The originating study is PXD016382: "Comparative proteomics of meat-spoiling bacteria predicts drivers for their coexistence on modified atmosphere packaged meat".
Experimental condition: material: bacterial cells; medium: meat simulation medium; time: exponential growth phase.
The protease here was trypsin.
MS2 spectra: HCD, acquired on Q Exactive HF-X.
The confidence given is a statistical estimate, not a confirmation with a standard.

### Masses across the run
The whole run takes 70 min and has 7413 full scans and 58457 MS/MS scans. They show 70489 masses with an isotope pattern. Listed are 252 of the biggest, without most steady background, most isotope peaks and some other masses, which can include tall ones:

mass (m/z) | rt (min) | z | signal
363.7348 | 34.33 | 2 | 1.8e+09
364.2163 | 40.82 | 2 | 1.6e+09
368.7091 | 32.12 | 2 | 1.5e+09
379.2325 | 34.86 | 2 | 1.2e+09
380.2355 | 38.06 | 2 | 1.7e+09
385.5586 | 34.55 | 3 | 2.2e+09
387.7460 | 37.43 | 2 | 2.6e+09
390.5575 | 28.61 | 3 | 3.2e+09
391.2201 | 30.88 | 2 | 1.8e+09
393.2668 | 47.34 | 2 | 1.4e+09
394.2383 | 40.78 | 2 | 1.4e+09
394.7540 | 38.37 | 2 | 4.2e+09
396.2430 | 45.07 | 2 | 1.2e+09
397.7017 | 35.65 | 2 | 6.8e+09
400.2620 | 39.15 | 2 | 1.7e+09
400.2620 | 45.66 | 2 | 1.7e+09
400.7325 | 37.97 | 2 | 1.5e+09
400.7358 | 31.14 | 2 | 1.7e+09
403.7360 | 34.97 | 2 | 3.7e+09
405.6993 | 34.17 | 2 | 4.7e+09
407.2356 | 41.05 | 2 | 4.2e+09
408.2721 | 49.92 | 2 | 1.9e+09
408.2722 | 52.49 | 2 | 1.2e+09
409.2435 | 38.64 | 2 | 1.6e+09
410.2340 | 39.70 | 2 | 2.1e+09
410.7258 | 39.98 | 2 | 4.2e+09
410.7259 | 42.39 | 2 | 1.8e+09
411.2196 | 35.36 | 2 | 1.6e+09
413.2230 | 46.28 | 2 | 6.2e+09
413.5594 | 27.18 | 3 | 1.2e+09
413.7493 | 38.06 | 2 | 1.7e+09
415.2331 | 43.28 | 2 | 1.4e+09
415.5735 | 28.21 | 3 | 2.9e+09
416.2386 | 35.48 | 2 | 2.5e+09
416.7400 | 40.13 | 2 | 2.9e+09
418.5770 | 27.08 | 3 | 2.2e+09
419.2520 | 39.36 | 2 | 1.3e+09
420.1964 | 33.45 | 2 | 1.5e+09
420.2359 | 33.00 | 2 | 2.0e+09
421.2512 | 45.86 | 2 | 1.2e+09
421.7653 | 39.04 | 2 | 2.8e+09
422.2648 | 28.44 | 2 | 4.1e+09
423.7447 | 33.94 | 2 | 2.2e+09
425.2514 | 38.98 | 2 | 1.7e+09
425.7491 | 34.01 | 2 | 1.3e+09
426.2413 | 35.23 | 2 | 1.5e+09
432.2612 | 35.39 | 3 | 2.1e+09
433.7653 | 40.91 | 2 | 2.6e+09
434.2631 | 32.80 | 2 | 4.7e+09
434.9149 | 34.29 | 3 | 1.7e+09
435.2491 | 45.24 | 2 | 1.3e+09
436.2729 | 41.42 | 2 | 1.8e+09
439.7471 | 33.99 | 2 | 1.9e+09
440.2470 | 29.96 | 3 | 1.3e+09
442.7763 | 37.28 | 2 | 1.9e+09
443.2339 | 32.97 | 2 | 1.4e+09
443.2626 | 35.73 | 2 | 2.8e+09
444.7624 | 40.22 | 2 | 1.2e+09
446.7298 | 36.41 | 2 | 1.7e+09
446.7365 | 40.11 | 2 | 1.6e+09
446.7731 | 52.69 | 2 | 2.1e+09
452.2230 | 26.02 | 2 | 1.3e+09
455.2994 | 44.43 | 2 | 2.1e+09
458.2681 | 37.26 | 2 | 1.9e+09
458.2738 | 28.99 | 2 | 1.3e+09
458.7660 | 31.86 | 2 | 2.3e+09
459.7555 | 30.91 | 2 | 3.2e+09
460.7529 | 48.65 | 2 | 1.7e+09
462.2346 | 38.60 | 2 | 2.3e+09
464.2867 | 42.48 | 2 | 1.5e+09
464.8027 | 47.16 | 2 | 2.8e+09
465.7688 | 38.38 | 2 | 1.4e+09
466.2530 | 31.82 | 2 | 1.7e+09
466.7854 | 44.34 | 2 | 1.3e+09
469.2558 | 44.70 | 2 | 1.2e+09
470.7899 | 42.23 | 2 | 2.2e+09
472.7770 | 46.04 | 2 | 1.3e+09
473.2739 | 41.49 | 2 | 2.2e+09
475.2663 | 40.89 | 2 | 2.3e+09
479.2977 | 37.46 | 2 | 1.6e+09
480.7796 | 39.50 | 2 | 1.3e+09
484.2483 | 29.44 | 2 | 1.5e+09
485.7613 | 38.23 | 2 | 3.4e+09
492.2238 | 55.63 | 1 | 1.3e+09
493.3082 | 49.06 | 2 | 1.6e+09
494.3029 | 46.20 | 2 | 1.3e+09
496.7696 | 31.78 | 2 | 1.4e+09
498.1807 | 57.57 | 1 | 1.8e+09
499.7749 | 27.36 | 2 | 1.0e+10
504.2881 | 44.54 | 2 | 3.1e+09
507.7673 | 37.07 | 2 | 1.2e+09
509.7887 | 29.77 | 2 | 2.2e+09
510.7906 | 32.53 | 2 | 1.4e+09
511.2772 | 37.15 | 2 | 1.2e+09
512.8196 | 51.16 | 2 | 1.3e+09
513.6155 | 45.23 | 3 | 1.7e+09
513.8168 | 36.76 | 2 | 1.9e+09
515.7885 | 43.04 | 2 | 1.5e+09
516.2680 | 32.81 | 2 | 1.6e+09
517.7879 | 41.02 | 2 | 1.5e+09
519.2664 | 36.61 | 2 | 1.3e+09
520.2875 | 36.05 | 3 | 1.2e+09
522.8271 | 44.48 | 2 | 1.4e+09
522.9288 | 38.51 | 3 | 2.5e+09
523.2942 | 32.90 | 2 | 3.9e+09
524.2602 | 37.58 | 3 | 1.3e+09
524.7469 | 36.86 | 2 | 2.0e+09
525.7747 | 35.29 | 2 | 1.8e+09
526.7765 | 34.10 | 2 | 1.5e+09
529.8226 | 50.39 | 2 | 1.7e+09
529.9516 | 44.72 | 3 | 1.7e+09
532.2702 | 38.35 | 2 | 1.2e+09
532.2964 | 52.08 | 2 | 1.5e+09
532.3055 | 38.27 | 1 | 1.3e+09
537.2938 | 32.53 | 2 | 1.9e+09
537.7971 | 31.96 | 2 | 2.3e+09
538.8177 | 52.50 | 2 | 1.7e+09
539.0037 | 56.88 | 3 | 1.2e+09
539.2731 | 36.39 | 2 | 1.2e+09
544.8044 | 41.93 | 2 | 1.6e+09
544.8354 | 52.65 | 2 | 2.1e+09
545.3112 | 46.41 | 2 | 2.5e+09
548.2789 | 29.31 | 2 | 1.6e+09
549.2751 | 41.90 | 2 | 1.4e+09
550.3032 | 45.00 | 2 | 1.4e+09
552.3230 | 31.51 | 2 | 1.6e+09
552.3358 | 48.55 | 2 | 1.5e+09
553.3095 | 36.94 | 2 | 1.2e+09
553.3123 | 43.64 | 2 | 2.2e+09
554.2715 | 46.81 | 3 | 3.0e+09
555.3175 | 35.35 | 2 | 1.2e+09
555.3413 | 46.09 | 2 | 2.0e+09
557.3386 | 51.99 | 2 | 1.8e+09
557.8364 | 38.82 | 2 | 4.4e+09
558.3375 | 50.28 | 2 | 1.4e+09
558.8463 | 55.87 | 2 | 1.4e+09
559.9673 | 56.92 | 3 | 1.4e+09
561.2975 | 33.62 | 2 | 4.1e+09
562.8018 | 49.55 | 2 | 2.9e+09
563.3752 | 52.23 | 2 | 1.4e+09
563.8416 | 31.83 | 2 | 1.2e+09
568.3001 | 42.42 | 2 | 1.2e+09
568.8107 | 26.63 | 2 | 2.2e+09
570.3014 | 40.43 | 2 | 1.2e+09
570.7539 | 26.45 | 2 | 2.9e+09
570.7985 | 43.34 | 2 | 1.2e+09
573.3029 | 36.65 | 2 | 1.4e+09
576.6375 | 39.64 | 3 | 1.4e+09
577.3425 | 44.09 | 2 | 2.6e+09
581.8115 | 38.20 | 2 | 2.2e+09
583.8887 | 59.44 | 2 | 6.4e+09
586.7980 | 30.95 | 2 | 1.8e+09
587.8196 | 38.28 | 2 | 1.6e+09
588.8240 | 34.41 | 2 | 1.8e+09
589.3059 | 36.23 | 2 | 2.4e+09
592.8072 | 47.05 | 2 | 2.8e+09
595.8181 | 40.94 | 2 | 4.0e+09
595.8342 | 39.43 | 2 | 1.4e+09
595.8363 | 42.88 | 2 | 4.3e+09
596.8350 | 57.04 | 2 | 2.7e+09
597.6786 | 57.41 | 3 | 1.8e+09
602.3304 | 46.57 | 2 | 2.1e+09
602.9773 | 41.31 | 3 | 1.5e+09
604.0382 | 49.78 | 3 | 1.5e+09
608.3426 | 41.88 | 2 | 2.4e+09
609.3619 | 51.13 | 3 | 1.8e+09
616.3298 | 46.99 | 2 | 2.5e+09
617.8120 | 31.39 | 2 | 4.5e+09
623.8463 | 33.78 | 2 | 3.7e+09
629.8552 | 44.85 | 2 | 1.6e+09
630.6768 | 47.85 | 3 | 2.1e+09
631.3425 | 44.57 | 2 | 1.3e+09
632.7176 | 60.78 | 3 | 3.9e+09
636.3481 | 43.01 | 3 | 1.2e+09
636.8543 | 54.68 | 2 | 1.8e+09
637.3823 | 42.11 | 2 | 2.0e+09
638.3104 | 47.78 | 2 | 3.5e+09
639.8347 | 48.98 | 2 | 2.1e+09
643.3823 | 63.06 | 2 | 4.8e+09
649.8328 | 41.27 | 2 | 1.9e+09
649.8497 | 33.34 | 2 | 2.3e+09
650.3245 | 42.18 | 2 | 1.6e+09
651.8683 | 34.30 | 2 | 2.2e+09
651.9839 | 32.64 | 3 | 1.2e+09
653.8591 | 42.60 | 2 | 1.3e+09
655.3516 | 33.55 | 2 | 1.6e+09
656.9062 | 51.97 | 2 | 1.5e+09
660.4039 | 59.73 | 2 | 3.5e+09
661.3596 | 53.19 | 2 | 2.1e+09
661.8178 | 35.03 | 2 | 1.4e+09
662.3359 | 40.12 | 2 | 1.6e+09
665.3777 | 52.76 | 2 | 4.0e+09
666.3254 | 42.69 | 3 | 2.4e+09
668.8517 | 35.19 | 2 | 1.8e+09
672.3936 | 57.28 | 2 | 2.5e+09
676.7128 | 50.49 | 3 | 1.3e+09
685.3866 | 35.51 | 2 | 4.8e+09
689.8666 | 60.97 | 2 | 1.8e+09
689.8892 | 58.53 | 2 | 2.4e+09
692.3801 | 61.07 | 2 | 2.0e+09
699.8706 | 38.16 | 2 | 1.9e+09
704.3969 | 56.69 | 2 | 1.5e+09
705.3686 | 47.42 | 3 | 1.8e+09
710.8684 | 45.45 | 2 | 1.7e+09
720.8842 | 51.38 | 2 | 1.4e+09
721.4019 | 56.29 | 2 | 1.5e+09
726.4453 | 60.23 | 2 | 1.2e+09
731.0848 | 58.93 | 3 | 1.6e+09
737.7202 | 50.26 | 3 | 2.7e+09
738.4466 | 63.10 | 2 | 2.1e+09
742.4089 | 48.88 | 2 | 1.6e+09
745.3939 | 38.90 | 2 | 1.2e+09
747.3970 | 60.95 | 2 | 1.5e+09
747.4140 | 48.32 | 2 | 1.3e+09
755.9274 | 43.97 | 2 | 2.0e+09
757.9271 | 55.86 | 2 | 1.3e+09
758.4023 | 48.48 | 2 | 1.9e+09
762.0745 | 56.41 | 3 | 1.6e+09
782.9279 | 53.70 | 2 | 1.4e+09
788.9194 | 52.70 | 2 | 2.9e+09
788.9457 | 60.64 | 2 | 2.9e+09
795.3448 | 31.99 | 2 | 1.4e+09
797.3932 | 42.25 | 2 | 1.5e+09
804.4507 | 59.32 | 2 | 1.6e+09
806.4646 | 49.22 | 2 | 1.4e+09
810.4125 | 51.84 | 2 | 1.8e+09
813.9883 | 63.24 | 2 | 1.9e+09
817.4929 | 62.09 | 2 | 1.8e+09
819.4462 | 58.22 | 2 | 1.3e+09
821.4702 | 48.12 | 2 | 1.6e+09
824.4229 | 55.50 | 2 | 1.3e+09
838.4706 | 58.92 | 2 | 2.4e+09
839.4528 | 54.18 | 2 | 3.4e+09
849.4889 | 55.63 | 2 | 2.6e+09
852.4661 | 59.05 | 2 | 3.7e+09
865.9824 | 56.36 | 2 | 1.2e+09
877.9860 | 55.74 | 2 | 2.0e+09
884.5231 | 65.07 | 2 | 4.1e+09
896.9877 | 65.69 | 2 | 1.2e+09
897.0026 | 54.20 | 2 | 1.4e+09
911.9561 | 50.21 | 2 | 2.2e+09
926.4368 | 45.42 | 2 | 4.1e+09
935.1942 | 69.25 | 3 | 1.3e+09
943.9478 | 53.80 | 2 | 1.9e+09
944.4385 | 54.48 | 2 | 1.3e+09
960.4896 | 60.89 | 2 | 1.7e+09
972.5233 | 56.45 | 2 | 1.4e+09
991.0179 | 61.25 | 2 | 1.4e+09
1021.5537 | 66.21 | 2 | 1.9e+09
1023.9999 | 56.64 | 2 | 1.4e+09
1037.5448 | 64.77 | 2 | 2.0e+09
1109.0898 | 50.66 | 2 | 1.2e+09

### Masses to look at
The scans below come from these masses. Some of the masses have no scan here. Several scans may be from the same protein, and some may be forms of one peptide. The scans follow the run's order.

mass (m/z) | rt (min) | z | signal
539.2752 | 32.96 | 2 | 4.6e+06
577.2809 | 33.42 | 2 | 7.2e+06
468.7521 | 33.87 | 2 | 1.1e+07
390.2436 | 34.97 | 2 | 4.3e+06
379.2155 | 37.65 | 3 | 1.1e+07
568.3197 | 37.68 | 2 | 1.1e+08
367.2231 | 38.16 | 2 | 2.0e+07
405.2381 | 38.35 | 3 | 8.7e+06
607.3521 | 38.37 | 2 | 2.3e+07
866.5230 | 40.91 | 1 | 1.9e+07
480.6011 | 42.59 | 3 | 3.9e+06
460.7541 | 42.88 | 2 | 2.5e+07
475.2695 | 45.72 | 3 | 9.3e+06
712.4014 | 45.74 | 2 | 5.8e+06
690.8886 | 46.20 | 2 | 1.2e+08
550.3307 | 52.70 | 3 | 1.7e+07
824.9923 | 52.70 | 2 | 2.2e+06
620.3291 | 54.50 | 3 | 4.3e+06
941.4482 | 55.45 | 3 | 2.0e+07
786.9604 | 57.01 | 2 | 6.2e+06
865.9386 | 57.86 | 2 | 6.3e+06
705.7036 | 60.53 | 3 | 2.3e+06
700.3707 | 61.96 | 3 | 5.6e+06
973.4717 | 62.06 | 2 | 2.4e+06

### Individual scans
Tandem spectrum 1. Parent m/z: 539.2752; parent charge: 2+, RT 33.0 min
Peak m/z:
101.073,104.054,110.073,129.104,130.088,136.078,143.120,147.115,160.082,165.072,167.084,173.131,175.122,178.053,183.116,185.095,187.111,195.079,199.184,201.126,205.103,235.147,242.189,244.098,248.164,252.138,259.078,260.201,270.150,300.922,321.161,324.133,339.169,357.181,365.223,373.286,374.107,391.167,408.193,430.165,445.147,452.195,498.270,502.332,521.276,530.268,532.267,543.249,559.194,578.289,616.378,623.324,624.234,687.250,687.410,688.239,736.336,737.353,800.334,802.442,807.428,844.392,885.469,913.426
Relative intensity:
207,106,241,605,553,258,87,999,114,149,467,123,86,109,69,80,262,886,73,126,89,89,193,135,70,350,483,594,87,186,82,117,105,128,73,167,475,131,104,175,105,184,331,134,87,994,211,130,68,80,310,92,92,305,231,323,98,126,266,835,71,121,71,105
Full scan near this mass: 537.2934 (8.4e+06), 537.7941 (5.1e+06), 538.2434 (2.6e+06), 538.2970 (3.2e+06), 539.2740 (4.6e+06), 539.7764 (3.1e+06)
What it could be: {"QM(ox)DANEIIK": 0.99}
Protein: 2,3,4,5-tetrahydropyridine-2,6-dicarboxylate N-acetyltransferase (dapD, A0A1D2KYQ9)
Fragment annotation: 101.073 (a1), 104.054 (imm M), 129.104 (y1-H2O), 130.088 (y1-NH3), 147.115 (y1), 242.189 (y2-H2O), 244.098 (int NE), 259.078 (b2-NH3), 260.201 (y2), 339.169 (int NEI-H2O), 357.181 (int NEI), 373.286 (y3), 374.107 (b3-NH3), 430.165 (int DANE), 445.147 (b4-NH3), 502.332 (y4), 530.268 (prec-H2O++), 559.194 (b5-NH3), 616.378 (y5), 687.250 (b6-H2O), 687.410 (y6), 688.239 (b6-NH3), 800.334 (b7-H2O), 802.442 (y7), 913.426 (b8-H2O)

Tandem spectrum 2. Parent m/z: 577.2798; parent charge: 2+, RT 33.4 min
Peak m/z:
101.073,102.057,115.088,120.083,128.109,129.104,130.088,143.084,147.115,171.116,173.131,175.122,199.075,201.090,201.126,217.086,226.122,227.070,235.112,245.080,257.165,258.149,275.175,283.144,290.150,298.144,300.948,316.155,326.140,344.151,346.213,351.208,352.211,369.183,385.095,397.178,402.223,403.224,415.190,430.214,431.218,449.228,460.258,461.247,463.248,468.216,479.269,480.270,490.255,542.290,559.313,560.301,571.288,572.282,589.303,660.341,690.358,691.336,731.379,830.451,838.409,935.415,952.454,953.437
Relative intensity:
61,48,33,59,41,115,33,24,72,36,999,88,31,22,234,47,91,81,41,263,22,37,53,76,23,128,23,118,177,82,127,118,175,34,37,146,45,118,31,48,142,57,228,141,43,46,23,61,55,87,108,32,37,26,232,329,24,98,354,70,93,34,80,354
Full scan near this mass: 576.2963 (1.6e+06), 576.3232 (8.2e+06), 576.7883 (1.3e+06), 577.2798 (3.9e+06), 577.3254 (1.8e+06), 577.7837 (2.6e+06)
What it could be: {"TVDFTEN(deam)AQK": 0.30}
Protein: Putative chaperone involved in Fe-S cluster assembly (BTBSAS_220034, A0A2X0S2B7), if the peptide is right
Fragment annotation: 101.073 (imm Q), 102.057 (imm E), 120.083 (imm F), 129.104 (y1-H2O), 130.088 (y1-NH3), 147.115 (y1), 173.131 (a2), 201.126 (b2), 257.165 (y2-H2O), 258.149 (y2-NH3), 275.175 (y2), 298.144 (b3-H2O), 316.155 (b3), 346.213 (y3), 461.247 (y4), 468.216 (y8-H2O++), 572.282 (y5-H2O), 691.336 (y6), 838.409 (y7), 953.437 (y8)

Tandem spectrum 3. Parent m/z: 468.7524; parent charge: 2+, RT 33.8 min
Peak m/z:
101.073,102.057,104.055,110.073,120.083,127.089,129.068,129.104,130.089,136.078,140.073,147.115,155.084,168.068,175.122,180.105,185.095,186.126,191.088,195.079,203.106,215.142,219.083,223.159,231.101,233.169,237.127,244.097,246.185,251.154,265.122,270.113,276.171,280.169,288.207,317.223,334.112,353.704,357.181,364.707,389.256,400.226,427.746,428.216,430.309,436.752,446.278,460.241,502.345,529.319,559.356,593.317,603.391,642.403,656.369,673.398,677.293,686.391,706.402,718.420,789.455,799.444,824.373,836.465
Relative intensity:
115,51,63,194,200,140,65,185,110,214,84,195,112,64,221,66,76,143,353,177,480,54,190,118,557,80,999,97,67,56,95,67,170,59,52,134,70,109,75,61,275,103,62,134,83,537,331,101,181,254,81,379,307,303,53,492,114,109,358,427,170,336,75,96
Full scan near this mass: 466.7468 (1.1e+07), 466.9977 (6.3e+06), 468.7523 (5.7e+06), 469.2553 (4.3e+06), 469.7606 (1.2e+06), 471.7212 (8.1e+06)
What it could be: {"TEIM(ox)SALR": 0.90, "M(ox)ADTLITR": 0.05}
More than one peptide fits the precursor and some of the fragments.
Protein: 2,3,4,5-tetrahydropyridine-2,6-dicarboxylate N-acetyltransferase (dapD, A0A1D2KYQ9)
Fragment annotation, taking the likeliest candidate: 102.057 (imm E), 104.055 (imm M), 175.122 (y1), 203.106 (a2), 231.101 (b2), 288.207 (y2), 353.704 (y6++), 436.752 (prec-CH4SO++), 446.278 (y4), 460.241 (prec-NH3++), 529.319 (y5-CH4SO), 593.317 (y5), 642.403 (y6-CH4SO), 706.402 (y6)
Another precursor seems to contribute: TYNEIAVK, 2+, precursor 469.26. Ions: 147.115 (y1), 246.185 (y2), 265.122 (b2), 317.223 (y3), 430.309 (y4), 559.356 (y5), 673.398 (y6), 836.465 (y7)

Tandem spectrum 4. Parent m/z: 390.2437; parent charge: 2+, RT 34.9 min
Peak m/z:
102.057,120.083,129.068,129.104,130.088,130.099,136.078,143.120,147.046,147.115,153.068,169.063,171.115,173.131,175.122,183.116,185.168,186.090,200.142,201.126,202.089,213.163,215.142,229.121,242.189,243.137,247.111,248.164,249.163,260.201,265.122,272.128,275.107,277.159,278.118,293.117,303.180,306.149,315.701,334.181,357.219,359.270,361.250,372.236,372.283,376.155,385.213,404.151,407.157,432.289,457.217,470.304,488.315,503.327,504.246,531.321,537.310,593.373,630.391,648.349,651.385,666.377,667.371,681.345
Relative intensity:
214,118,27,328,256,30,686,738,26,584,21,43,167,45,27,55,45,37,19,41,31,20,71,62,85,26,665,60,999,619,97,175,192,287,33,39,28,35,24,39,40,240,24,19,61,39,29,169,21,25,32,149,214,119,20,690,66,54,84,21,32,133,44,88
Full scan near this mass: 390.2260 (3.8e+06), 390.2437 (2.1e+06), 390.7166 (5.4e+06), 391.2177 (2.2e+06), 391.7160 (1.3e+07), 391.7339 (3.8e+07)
What it could be: {"IYAALTK": 0.99}
Protein: DNA-binding response regulator (lytT, A0A1D2LYM7)
Fragment annotation: 129.104 (y1-H2O), 130.088 (y1-NH3), 136.078 (imm Y), 147.115 (y1), 248.164 (y2), 249.163 (a2), 277.159 (b2), 306.149 (int YAA), 357.219 (int AALT), 361.250 (y3), 432.289 (y4), 503.327 (y5)

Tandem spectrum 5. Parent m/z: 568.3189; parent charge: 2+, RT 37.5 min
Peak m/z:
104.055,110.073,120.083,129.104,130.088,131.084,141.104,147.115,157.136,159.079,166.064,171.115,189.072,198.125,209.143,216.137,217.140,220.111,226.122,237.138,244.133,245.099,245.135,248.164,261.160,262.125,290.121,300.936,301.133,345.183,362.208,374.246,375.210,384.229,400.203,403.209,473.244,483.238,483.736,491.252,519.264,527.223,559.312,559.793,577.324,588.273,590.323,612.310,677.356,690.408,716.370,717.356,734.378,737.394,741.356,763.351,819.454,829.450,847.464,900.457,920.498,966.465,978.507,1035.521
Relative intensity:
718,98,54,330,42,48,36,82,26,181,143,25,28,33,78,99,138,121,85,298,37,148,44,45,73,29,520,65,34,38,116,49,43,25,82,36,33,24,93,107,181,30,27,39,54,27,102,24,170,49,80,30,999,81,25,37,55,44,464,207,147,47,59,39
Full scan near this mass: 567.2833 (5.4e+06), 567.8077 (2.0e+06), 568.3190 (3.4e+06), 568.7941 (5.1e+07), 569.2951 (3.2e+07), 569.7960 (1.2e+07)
What it could be: {"SKTEIMSALR": 0.90}
Protein: 2,3,4,5-tetrahydropyridine-2,6-dicarboxylate N-acetyltransferase (dapD, A0A1D2KYQ9)
Fragment annotation: 104.055 (imm M), 198.125 (b2-H2O), 216.137 (b2), 559.312 (b5), 577.324 (y5), 690.408 (y6), 819.454 (y7), 920.498 (y8)
Another precursor seems to contribute: TGMLGSVENTK, 2+, precursor 568.79. Ions: 147.115 (y1), 159.079 (b2), 248.164 (y2), 290.121 (b3), 362.208 (y3), 403.209 (b4), 491.252 (y4), 590.323 (y5), 677.356 (y6), 734.378 (y7), 847.464 (y8), 978.507 (y9)

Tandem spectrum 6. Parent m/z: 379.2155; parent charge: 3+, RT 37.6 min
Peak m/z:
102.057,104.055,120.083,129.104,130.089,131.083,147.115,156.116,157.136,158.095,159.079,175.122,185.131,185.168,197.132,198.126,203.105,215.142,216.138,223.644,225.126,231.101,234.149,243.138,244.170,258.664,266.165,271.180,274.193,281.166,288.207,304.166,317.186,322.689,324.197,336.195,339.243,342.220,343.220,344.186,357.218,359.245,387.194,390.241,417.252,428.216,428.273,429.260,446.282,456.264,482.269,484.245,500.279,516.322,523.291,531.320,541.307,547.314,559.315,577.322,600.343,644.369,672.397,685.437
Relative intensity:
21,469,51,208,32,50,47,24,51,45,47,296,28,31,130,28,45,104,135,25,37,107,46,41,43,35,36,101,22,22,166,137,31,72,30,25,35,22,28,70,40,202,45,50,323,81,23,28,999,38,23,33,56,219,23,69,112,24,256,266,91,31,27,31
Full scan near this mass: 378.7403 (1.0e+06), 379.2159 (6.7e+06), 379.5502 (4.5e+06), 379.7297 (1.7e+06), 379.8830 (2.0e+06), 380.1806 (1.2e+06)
The same neutral mass as scan 5, at another charge and at about the same time. The peaks in common include scan 5's b2, b5 and y5.
What it could be: {"SKTEIMSALR": 0.99}
Protein: 2,3,4,5-tetrahydropyridine-2,6-dicarboxylate N-acetyltransferase (dapD, A0A1D2KYQ9)
Fragment annotation: 102.057 (imm E), 104.055 (imm M), 158.095 (y1-NH3), 175.122 (y1), 198.126 (b2-H2O), 216.138 (b2), 223.644 (y4++), 271.180 (y2-NH3), 288.207 (y2), 317.186 (b3), 342.220 (y3-NH3), 344.186 (int TEI), 359.245 (y3), 428.216 (b4-H2O), 428.273 (y4-H2O), 446.282 (y4), 531.320 (a5), 541.307 (b5-H2O), 559.315 (b5), 577.322 (y5), 672.397 (y6-H2O)

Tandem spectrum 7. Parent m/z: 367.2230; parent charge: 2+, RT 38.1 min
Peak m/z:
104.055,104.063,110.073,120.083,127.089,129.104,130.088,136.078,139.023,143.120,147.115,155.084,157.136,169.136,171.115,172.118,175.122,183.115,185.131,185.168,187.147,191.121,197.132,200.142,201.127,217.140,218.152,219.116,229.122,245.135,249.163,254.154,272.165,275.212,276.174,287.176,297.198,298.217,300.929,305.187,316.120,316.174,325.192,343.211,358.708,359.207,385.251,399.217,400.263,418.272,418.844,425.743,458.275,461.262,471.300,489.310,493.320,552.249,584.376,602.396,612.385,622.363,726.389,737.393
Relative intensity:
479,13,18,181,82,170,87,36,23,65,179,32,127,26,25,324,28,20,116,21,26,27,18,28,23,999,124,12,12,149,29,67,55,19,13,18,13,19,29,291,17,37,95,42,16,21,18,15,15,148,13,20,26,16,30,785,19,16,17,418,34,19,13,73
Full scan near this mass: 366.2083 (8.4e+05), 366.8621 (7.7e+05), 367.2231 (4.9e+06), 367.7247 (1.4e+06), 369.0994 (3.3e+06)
What it could be: {"MLALSAK": 0.99}
Protein: N5-carboxyaminoimidazole ribonucleotide synthase (purK, A0A1D2K8D7)
Fragment annotation: 104.055 (imm M), 129.104 (y1-H2O), 130.088 (y1-NH3), 147.115 (y1), 157.136 (int LA-CO), 185.131 (int LA), 200.142 (y2-H2O), 201.127 (y2-NH3), 217.140 (a2), 218.152 (y2), 245.135 (b2), 254.154 (int ALS-H2O), 272.165 (int ALS), 287.176 (y3-H2O), 298.217 (int LAL), 305.187 (y3), 316.174 (b3), 358.708 (prec-NH3++), 385.251 (int LALS), 400.263 (y4-H2O), 418.272 (y4), 471.300 (y5-H2O), 489.310 (y5), 602.396 (y6)

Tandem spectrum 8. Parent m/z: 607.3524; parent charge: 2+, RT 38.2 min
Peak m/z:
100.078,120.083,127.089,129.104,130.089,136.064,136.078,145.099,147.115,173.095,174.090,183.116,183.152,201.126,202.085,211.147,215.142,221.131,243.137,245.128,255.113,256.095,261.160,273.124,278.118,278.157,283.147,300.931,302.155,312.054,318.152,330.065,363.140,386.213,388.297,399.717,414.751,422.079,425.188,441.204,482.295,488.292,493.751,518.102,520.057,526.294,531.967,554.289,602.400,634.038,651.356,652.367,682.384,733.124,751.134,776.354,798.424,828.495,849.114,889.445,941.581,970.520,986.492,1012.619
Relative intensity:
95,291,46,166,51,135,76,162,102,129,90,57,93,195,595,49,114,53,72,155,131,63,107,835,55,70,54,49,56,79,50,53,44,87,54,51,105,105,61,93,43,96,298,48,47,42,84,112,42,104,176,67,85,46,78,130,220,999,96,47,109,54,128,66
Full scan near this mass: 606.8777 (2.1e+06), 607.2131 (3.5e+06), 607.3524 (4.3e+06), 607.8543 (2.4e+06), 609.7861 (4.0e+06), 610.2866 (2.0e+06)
What it could be: {"NSAIPEVDLKK": 0.99}
Protein: 2,3,4,5-tetrahydropyridine-2,6-dicarboxylate N-acetyltransferase (dapD, A0A1D2KYQ9)
Fragment annotation: 129.104 (y1-H2O), 130.089 (y1-NH3), 147.115 (y1), 174.090 (a2), 183.152 (int IP-CO), 202.085 (b2), 211.147 (int IP), 245.128 (a3), 255.113 (b3-H2O), 256.095 (b3-NH3), 273.124 (b3), 386.213 (b4), 388.297 (y3), 414.751 (y7++), 441.204 (int PEVD), 554.289 (int PEVDL), 602.400 (y5), 682.384 (int PEVDLK), 828.495 (y7), 941.581 (y8), 1012.619 (y9)

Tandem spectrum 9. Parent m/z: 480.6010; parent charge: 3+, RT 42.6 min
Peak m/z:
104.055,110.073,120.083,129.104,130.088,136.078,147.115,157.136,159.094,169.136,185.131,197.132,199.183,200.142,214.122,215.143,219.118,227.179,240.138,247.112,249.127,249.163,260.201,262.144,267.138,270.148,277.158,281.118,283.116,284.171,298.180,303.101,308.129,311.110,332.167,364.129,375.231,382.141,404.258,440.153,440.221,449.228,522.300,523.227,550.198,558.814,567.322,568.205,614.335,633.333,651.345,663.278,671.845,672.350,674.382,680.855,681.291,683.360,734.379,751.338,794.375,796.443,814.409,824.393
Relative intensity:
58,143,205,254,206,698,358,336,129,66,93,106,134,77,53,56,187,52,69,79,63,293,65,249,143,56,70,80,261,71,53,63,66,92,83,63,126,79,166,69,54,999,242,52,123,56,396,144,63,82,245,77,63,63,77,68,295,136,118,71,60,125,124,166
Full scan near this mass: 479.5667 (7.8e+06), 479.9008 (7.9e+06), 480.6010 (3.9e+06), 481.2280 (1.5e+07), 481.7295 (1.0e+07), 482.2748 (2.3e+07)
What it could be: {"AIM(ox)VNVLGQHVDK": 0.99}
Protein: N5-carboxyaminoimidazole ribonucleotide synthase (purK, A0A1D2K8D7)
Fragment annotation: 104.055 (imm M), 110.073 (imm H), 129.104 (y1-H2O), 130.088 (y1-NH3), 147.115 (y1), 157.136 (a2), 185.131 (b2), 262.144 (y2), 332.167 (b3), 683.360 (y6), 796.443 (y7)
Another precursor seems to contribute: M(ox)YEFLDK, 2+, precursor 481.23. Ions: 311.110 (b2), 375.231 (y3), 440.153 (b3), 522.300 (y4), 651.345 (y5), 814.409 (y6)

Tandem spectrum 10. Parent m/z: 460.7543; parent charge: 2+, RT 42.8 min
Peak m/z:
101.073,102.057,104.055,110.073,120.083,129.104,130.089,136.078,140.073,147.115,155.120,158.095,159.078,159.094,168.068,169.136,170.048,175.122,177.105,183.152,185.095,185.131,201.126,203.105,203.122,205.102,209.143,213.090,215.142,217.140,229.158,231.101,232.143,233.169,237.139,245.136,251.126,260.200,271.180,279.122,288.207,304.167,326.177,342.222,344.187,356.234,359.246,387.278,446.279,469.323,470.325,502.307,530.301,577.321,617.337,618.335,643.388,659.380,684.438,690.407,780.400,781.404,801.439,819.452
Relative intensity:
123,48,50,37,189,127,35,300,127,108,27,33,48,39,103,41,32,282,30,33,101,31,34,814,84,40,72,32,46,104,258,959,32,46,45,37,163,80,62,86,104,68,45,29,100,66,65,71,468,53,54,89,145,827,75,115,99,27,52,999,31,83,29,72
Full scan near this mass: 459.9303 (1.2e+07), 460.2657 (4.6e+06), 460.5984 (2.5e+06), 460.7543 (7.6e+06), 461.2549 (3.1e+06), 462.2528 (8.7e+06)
Against scan 3, this peptide measures about 16.00 Da lighter. Recurring here: scan 3's b2, y1, y2 and y4. Shifted by that mass: scan 3's y5 to 577.321, y6 to 690.407.
What it could be: {"TEIMSALR": 0.99}
Protein: 2,3,4,5-tetrahydropyridine-2,6-dicarboxylate N-acetyltransferase (dapD, A0A1D2KYQ9)
Fragment annotation: 102.057 (imm E), 104.055 (imm M), 158.095 (y1-NH3), 159.078 (int SA), 175.122 (y1), 185.131 (int AL), 203.105 (a2), 213.090 (b2-H2O), 217.140 (int IM-CO), 231.101 (b2), 245.136 (int IM), 271.180 (y2-NH3), 288.207 (y2), 326.177 (b3-H2O), 342.222 (y3-NH3), 344.187 (b3), 359.246 (y3), 446.279 (y4), 577.321 (y5), 690.407 (y6), 801.439 (y7-H2O), 819.452 (y7)
Another precursor seems to contribute: KQVLQYDDVLR, 3+, precursor 459.60. Ions: 356.234 (b3), 387.278 (y3), 469.323 (b4), 502.307 (y4), 617.337 (y5), 780.400 (y6)

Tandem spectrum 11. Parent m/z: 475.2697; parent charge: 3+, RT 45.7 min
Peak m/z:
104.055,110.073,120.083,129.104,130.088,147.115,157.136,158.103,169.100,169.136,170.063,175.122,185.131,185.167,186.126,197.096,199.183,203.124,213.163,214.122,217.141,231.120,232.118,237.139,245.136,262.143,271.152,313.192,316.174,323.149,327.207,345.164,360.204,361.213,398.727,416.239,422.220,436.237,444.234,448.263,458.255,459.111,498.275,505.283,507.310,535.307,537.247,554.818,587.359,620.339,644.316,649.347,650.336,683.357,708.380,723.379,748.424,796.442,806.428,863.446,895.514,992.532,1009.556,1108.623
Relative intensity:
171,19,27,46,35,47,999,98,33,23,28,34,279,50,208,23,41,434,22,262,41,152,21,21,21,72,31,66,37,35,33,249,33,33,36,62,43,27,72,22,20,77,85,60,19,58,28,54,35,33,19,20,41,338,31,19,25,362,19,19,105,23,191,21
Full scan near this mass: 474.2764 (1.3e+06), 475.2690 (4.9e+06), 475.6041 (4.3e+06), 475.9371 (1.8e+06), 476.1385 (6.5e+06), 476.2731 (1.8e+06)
Compared with scan 9, the neutral mass is about 15.99 Da lighter. Shared peaks include scan 9's b2, y1, y2, y6 and y7. Shifted by that mass: scan 9's b3 to 316.174.
What it could be: {"AIMVNVLGQHVDK": 0.99}
Protein: N5-carboxyaminoimidazole ribonucleotide synthase (purK, A0A1D2K8D7)
Fragment annotation: 104.055 (imm M), 110.073 (imm H), 129.104 (y1-H2O), 130.088 (y1-NH3), 147.115 (y1), 157.136 (a2), 185.131 (b2), 185.167 (int VL-CO), 186.126 (int VN-CO), 203.124 (int MV-CO), 213.163 (int VL), 214.122 (int VN), 217.141 (int IM-CO), 231.120 (int MV), 237.139 (int HV), 245.136 (int IM), 262.143 (y2), 313.192 (int VNV), 316.174 (b3), 323.149 (int GQH), 327.207 (int NVL), 345.164 (int MVN), 361.213 (y3), 398.727 (y7++), 422.220 (int GQHV), 436.237 (int LGQH), 444.234 (int MVNV), 448.263 (y8++), 498.275 (y4), 505.283 (y9++), 554.818 (y10++), 620.339 (y11++), 683.357 (y6), 796.442 (y7), 895.514 (y8), 992.532 (y9-NH3), 1009.556 (y9), 1108.623 (y10)

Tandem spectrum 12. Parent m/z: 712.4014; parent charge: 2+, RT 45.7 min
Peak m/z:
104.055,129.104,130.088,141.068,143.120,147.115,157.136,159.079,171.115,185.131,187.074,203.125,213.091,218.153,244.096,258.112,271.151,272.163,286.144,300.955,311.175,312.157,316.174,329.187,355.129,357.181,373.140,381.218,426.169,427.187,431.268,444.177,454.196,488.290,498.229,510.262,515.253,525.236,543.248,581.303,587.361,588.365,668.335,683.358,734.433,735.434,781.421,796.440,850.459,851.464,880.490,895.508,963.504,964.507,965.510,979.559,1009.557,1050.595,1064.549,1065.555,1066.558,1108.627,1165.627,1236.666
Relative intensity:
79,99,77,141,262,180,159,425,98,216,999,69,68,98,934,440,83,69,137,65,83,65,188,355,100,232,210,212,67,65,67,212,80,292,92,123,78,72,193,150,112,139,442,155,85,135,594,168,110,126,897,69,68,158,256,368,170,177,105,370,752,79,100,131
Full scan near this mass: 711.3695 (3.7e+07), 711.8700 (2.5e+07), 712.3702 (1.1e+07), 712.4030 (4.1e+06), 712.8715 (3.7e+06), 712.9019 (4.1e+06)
Same neutral mass as scan 11, at another charge and at about the same time. The peaks in common include that scan's b2, b3, y1, y6, y7, y8, y9 and y10.
What it could be: {"AIMVNVLGQHVDK": 0.99}
Protein: N5-carboxyaminoimidazole ribonucleotide synthase (purK, A0A1D2K8D7)
Fragment annotation: 104.055 (imm M), 129.104 (y1-H2O), 130.088 (y1-NH3), 147.115 (y1), 157.136 (a2), 185.131 (b2), 316.174 (b3), 683.358 (y6), 796.440 (y7), 895.508 (y8), 1009.557 (y9), 1108.627 (y10)
Another precursor seems to contribute: DAGITNDFVGGQVK, 2+, precursor 710.87. Ions: 187.074 (b2), 244.096 (b3), 357.181 (b4), 431.268 (y4), 488.290 (y5), 587.361 (y6), 734.433 (y7), 963.504 (y9), 1064.549 (y10)

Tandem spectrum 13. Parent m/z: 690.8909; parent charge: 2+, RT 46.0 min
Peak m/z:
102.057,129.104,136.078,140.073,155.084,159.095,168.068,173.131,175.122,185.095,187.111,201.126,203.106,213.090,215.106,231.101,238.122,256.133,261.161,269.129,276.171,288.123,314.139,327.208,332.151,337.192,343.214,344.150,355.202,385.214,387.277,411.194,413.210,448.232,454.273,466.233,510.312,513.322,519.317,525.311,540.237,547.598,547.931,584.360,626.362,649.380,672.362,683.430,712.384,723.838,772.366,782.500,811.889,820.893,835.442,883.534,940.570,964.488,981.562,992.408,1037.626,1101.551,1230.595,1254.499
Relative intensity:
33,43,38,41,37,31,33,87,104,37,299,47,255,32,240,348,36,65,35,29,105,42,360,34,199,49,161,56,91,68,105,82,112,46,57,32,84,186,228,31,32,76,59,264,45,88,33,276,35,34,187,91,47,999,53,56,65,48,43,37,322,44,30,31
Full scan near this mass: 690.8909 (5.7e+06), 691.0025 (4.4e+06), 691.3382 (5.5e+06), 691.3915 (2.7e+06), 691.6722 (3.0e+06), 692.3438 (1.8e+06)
What it could be: {"DVEPGTVVAGIPAR": 0.99}
Protein: 2,3,4,5-tetrahydropyridine-2,6-dicarboxylate N-acetyltransferase (dapD, A0A1D2KYQ9)
Fragment annotation: 102.057 (imm E), 175.122 (y1), 187.111 (a2), 215.106 (b2), 238.122 (int PGT-H2O), 256.133 (int PGT), 327.208 (int VVAG), 343.214 (y3), 344.150 (b3), 355.202 (int PGTV), 454.273 (int PGTVV), 510.312 (y11-H2O++), 513.322 (y5), 519.317 (y11++), 525.311 (int PGTVVA), 584.360 (y6), 683.430 (y7), 782.500 (y8), 940.570 (y10), 1037.626 (y11)
Another precursor seems to contribute: TETVPPTDEHEADFDIVR, 3+, precursor 691.00. Ions: 231.101 (b2), 332.151 (b3), 387.277 (y3), 649.380 (y5), 835.442 (y7), 964.488 (y8), 1101.551 (y9), 1230.595 (y10)

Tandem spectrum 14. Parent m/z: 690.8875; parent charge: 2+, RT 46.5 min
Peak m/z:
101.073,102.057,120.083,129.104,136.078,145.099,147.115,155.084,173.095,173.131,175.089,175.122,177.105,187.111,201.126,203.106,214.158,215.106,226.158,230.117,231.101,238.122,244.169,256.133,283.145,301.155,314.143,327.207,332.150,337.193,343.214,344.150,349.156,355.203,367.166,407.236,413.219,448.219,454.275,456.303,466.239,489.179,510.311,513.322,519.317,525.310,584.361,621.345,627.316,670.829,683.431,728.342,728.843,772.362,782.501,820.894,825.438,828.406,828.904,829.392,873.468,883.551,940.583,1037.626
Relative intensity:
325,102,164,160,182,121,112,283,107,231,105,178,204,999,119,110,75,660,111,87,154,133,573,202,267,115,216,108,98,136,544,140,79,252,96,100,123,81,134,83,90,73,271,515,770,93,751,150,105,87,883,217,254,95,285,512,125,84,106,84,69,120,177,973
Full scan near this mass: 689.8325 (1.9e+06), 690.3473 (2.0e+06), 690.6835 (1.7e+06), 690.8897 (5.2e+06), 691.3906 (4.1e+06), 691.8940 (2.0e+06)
The same precursor as scan 13 and at about the same time. Recurring here: that scan's y1, y3, y5, y6, y7, y8, y11 and y11++.
What it could be: {"DVEPGTVVAGIPAR": 0.99}
Protein: 2,3,4,5-tetrahydropyridine-2,6-dicarboxylate N-acetyltransferase (dapD, A0A1D2KYQ9)
Fragment annotation: 102.057 (imm E), 155.084 (int PG), 173.131 (int TV-CO), 175.122 (y1), 187.111 (a2), 201.126 (int TV), 215.106 (b2), 238.122 (int PGT-H2O), 256.133 (int PGT), 327.207 (int VVAG), 343.214 (y3), 344.150 (b3), 355.203 (int PGTV), 454.275 (int PGTVV), 456.303 (y4), 510.311 (y11-H2O++), 513.322 (y5), 519.317 (y11++), 525.310 (int PGTVVA), 584.361 (y6), 683.431 (y7), 782.501 (y8), 883.551 (y9), 1037.626 (y11)

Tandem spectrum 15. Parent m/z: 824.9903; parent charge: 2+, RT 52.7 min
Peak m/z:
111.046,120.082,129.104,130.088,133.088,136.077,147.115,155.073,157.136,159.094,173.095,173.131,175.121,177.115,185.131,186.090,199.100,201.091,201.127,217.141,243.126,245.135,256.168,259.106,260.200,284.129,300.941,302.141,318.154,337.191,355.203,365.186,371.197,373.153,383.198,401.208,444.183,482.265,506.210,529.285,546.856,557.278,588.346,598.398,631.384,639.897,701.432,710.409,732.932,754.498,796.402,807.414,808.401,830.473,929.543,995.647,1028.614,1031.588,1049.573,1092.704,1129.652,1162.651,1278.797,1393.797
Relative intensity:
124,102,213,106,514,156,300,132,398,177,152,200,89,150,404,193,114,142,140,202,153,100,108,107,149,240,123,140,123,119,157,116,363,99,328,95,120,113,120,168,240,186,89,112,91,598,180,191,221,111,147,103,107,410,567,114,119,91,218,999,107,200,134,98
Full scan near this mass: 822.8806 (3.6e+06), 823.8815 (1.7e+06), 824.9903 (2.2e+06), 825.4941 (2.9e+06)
What it could be: {"AIADWPLQRPQLLK": 0.99}
Protein: N5-carboxyaminoimidazole ribonucleotide synthase (purK, A0A1D2K8D7)
Fragment annotation: 129.104 (y1-H2O), 130.088 (y1-NH3), 147.115 (y1), 157.136 (a2), 159.094 (imm W), 185.131 (b2), 256.168 (b3), 260.200 (y2), 371.197 (b4), 373.153 (int ADW), 529.285 (a5), 546.856 (y9++), 557.278 (b5), 598.398 (y5), 631.384 (y10-NH3++), 639.897 (y10++), 732.932 (y12++), 754.498 (y6), 995.647 (y8), 1092.704 (y9), 1278.797 (y10), 1393.797 (y11)

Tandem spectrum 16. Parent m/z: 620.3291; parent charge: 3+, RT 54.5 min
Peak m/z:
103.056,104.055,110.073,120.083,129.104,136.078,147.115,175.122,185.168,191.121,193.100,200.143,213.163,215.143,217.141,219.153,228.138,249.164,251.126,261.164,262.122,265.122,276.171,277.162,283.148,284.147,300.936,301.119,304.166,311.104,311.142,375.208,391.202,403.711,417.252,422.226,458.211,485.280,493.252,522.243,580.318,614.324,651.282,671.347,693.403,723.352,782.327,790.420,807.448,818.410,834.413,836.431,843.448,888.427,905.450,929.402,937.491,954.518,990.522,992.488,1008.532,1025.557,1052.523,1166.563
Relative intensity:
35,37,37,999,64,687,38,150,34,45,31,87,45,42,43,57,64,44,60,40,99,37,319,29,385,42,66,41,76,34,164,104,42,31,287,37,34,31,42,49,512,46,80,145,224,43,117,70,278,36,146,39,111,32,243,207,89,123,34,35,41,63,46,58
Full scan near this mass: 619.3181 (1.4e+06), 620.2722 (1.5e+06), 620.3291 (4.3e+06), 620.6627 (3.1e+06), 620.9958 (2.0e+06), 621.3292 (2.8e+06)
What it could be: {"KNELEGYAFNLYLER": 0.90}
Protein: Putative chaperone involved in Fe-S cluster assembly (BTBSAS_220034, A0A2X0S2B7)
Fragment annotation: 120.083 (imm F), 136.078 (imm Y), 175.122 (y1), 200.143 (int NL-CO), 228.138 (int NL), 262.122 (int FN), 304.166 (y2), 375.208 (int FNL), 391.202 (int NLY), 417.252 (y3), 485.280 (b4), 580.318 (y4), 614.324 (b5), 671.347 (b6), 693.403 (y5), 790.420 (y6-NH3), 807.448 (y6), 834.413 (b7), 888.427 (b8-NH3), 905.450 (b8), 937.491 (y7-NH3), 954.518 (y7), 1008.532 (y8-NH3), 1025.557 (y8), 1052.523 (b9), 1166.563 (b10)

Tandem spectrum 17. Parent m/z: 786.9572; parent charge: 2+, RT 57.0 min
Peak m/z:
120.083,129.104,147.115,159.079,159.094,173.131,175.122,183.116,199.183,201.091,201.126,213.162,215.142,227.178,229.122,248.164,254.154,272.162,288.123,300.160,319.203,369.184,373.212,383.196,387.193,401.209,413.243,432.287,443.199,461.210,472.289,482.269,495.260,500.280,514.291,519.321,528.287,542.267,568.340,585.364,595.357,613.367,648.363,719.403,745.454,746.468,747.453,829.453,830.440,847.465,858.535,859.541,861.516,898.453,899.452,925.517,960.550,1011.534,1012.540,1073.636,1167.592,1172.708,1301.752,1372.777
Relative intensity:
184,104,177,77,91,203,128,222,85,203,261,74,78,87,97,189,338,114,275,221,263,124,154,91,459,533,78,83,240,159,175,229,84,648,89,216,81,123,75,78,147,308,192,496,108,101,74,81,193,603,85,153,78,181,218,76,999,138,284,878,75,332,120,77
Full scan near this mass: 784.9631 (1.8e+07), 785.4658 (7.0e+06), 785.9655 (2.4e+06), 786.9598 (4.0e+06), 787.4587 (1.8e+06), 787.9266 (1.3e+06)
What it could be: {"LSAEVILQAESIATK": 0.99}
Protein: N5-carboxyaminoimidazole ribonucleotide synthase (purK, A0A1D2K8D7)
Fragment annotation: 129.104 (y1-H2O), 147.115 (y1), 159.079 (int SA), 173.131 (a2), 183.116 (b2-H2O), 199.183 (int IL-CO), 201.091 (int AE), 201.126 (b2), 213.162 (int VI), 227.178 (int IL), 229.122 (int EV), 248.164 (y2), 254.154 (b3-H2O), 272.162 (b3), 288.123 (int SAE), 300.160 (int AEV), 319.203 (y3), 373.212 (a4), 383.196 (b4-H2O), 387.193 (int SAEV), 401.209 (b4), 413.243 (int AEVI), 432.287 (y4), 482.269 (b5-H2O), 500.280 (b5), 519.321 (y5), 595.357 (b6-H2O), 613.367 (b6), 648.363 (y6), 719.403 (y7), 829.453 (y8-H2O), 830.440 (y8-NH3), 847.465 (y8), 960.550 (y9), 1073.636 (y10), 1172.708 (y11), 1301.752 (y12), 1372.777 (y13)

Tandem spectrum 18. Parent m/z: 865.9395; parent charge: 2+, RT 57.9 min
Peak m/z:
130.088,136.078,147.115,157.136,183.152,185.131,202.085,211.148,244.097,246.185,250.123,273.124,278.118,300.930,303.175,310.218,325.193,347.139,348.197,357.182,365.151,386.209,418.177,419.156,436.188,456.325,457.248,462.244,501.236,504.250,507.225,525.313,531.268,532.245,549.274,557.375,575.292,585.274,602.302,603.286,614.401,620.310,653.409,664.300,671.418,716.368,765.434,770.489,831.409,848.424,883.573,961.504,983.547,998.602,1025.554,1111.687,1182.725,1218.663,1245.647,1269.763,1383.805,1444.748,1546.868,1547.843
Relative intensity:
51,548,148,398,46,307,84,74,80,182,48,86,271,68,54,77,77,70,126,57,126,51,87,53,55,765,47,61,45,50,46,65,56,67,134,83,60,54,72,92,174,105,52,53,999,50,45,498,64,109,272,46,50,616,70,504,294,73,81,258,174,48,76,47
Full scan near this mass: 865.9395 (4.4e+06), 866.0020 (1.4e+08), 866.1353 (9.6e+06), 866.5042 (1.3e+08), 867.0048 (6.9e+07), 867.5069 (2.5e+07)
What it could be: {"NELEGYAFNLYLER": 0.90}
Protein: Putative chaperone involved in Fe-S cluster assembly (BTBSAS_220034, A0A2X0S2B7)
Fragment annotation: 136.078 (imm Y), 244.097 (b2), 357.182 (b3), 1025.554 (y8), 1245.647 (y10)

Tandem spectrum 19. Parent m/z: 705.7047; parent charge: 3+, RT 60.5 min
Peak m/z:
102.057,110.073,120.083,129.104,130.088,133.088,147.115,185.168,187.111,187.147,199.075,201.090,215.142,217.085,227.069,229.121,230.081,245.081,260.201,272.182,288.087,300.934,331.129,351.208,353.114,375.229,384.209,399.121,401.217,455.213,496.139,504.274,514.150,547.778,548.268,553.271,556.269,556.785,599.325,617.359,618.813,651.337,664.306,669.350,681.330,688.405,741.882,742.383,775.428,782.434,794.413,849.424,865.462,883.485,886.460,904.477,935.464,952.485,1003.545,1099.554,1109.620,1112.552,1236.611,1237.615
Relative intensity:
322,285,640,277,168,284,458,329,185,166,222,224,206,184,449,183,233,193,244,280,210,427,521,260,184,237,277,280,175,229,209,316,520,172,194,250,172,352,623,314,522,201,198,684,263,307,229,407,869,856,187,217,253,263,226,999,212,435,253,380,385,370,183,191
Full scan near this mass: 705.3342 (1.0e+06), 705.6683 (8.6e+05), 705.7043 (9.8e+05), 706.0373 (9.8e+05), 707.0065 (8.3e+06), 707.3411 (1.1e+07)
What it could be: {"M(ox)GHITLLTNDVESALEDLK": 0.99}
Protein: N5-carboxyaminoimidazole ribonucleotide synthase (purK, A0A1D2K8D7)
Fragment annotation: 102.057 (imm E), 110.073 (imm H), 129.104 (y1-H2O), 130.088 (y1-NH3), 147.115 (y1), 260.201 (y2), 331.129 (int TND), 375.229 (y3), 455.213 (b4), 504.274 (y4), 547.778 (b10-H2O++), 548.268 (b10-NH3++), 556.269 (b5), 556.785 (b10++), 617.359 (y5), 651.337 (b6-H2O), 669.350 (b6), 688.405 (y6), 775.428 (y7), 782.434 (b7), 883.485 (b8), 886.460 (y8-H2O), 904.477 (y8), 1003.545 (y9), 1112.552 (b10)
Another precursor seems to contribute: EDGDDVFVHFSAIQSDGFK, 3+, precursor 705.00. Ions: 245.081 (b2), 351.208 (y3), 553.271 (y5), 681.330 (y6), 794.413 (y7), 952.485 (y9), 1099.554 (y10), 1236.611 (y11)

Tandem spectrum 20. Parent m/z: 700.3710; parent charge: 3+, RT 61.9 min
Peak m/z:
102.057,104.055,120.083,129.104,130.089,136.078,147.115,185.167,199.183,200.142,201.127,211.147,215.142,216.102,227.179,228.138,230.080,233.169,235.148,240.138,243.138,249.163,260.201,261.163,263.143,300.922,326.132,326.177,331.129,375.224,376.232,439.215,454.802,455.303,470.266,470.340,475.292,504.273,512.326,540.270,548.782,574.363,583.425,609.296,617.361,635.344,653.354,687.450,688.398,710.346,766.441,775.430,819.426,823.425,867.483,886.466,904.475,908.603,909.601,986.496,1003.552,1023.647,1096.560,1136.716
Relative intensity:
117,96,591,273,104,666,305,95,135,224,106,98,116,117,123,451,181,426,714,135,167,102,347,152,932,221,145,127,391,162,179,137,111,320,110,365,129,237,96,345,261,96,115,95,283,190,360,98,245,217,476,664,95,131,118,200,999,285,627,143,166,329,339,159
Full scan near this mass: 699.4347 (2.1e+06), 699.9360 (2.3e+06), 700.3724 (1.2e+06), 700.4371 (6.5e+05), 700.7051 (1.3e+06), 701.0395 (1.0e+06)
Against scan 19, this peptide measures about 16.00 Da lighter. Recurring here: scan 19's y2, y3, y4, y5, y6, y7, y8 and y9. Moved by the same mass: scan 19's b4 to 439.215, b5 to 540.270, b6 to 653.354, b7 to 766.441, b8 to 867.483.
What it could be: {"MGHITLLTNDVESALEDLK": 0.99}
Protein: N5-carboxyaminoimidazole ribonucleotide synthase (purK, A0A1D2K8D7)
Fragment annotation: 102.057 (imm E), 104.055 (imm M), 129.104 (y1-H2O), 130.089 (y1-NH3), 147.115 (y1), 260.201 (y2), 326.132 (b3), 331.129 (int TND), 375.224 (y3), 439.215 (b4), 504.273 (y4), 540.270 (b5), 548.782 (b10++), 617.361 (y5), 635.344 (b6-H2O), 653.354 (b6), 688.398 (y6), 766.441 (b7), 775.430 (y7), 867.483 (b8), 886.466 (y8-H2O), 904.475 (y8), 1003.552 (y9), 1096.560 (b10)

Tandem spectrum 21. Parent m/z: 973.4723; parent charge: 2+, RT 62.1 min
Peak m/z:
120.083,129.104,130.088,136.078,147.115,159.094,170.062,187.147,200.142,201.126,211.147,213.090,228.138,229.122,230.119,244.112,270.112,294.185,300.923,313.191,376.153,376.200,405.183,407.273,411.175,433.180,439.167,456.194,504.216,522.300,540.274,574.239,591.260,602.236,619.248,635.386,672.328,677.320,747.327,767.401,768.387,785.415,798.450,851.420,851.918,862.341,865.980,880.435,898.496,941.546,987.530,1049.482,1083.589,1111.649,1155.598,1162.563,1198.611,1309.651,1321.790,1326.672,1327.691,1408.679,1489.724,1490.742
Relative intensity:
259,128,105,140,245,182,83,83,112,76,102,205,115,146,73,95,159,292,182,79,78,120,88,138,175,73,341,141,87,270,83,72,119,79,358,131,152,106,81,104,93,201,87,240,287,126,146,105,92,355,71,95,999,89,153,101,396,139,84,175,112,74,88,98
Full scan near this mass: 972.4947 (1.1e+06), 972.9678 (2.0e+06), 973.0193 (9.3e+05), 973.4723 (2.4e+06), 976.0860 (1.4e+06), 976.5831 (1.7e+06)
What it could be: {"WGPDYQDPSTYIDLFK via the M+1 peak": 0.99}
Protein: Peptide ABC transporter substrate-binding protein (BTBSAS_40076, A0A1D2L3X5)
Fragment annotation: 120.083 (imm F), 129.104 (y1-H2O), 130.088 (y1-NH3), 136.078 (imm Y), 147.115 (y1), 159.094 (imm W), 201.126 (int ID-CO), 213.090 (int PD), 229.122 (int ID), 244.112 (b2), 270.112 (int GPD), 294.185 (y2), 376.153 (int PDY), 407.273 (y3), 433.180 (int GPDY), 456.194 (b4), 504.216 (int PDYQ), 522.300 (y4), 619.248 (b5), 635.386 (y5), 677.320 (int PSTYID), 747.327 (b6), 798.450 (y6), 851.420 (y14++), 851.918 (y14++ iso1), 862.341 (b7), 1083.589 (y9), 1198.611 (y10), 1309.651 (y11-NH3), 1326.672 (y11), 1489.724 (y12)

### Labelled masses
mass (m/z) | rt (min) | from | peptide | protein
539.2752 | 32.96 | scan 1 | QM(ox)DANEIIK | dapD
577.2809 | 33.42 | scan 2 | TVDFTEN(deam)AQK (only a guess) | Putative chaperone involved in Fe-S cluster assembly (A0A2X0S2B7), if the peptide is right
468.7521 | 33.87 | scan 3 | TEIM(ox)SALR | dapD
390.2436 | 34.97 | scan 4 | IYAALTK | lytT
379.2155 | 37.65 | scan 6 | SKTEIMSALR | dapD
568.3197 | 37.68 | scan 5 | SKTEIMSALR | dapD
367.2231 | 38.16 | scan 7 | MLALSAK | purK
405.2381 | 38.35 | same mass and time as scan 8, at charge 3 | NSAIPEVDLKK | dapD
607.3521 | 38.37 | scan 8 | NSAIPEVDLKK | dapD
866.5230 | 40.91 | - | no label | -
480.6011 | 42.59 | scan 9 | AIM(ox)VNVLGQHVDK | purK
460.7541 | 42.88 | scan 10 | TEIMSALR | dapD
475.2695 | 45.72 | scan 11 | AIMVNVLGQHVDK | purK
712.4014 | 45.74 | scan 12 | AIMVNVLGQHVDK | purK
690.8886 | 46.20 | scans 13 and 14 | DVEPGTVVAGIPAR | dapD
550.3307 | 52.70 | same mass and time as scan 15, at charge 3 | AIADWPLQRPQLLK | purK
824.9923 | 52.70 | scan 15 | AIADWPLQRPQLLK | purK
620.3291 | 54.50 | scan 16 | KNELEGYAFNLYLER | Putative chaperone involved in Fe-S cluster assembly (A0A2X0S2B7)
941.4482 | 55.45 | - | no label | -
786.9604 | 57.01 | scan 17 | LSAEVILQAESIATK | purK
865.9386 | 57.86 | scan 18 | NELEGYAFNLYLER | Putative chaperone involved in Fe-S cluster assembly (A0A2X0S2B7)
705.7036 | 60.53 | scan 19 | M(ox)GHITLLTNDVESALEDLK | purK
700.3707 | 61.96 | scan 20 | MGHITLLTNDVESALEDLK | purK
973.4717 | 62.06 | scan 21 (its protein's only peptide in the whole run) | WGPDYQDPSTYIDLFK via the M+1 peak | Peptide ABC transporter substrate-binding protein (A0A1D2L3X5) (rests on one peptide)

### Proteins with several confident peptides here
- Scans 1, 3, 5, 6, 8, 10, 13 and 14: 5 peptides of 2,3,4,5-tetrahydropyridine-2,6-dicarboxylate N-acetyltransferase (dapD, A0A1D2KYQ9). These scans cover residues 3-11, 79-89, 201-214 and 225-234 of its 236 residues.
- Scans 7, 9, 11, 12, 15, 17, 19 and 20: 5 peptides of N5-carboxyaminoimidazole ribonucleotide synthase (purK, A0A1D2K8D7). These scans cover residues 22-28, 227-241, 295-308, 310-322 and 349-367 of its 373 residues.
- Scans 16 and 18: 2 peptides of Putative chaperone involved in Fe-S cluster assembly (BTBSAS_220034, A0A2X0S2B7). These scans cover residues 24-38 of its 189 residues. Scan 2 may belong here too.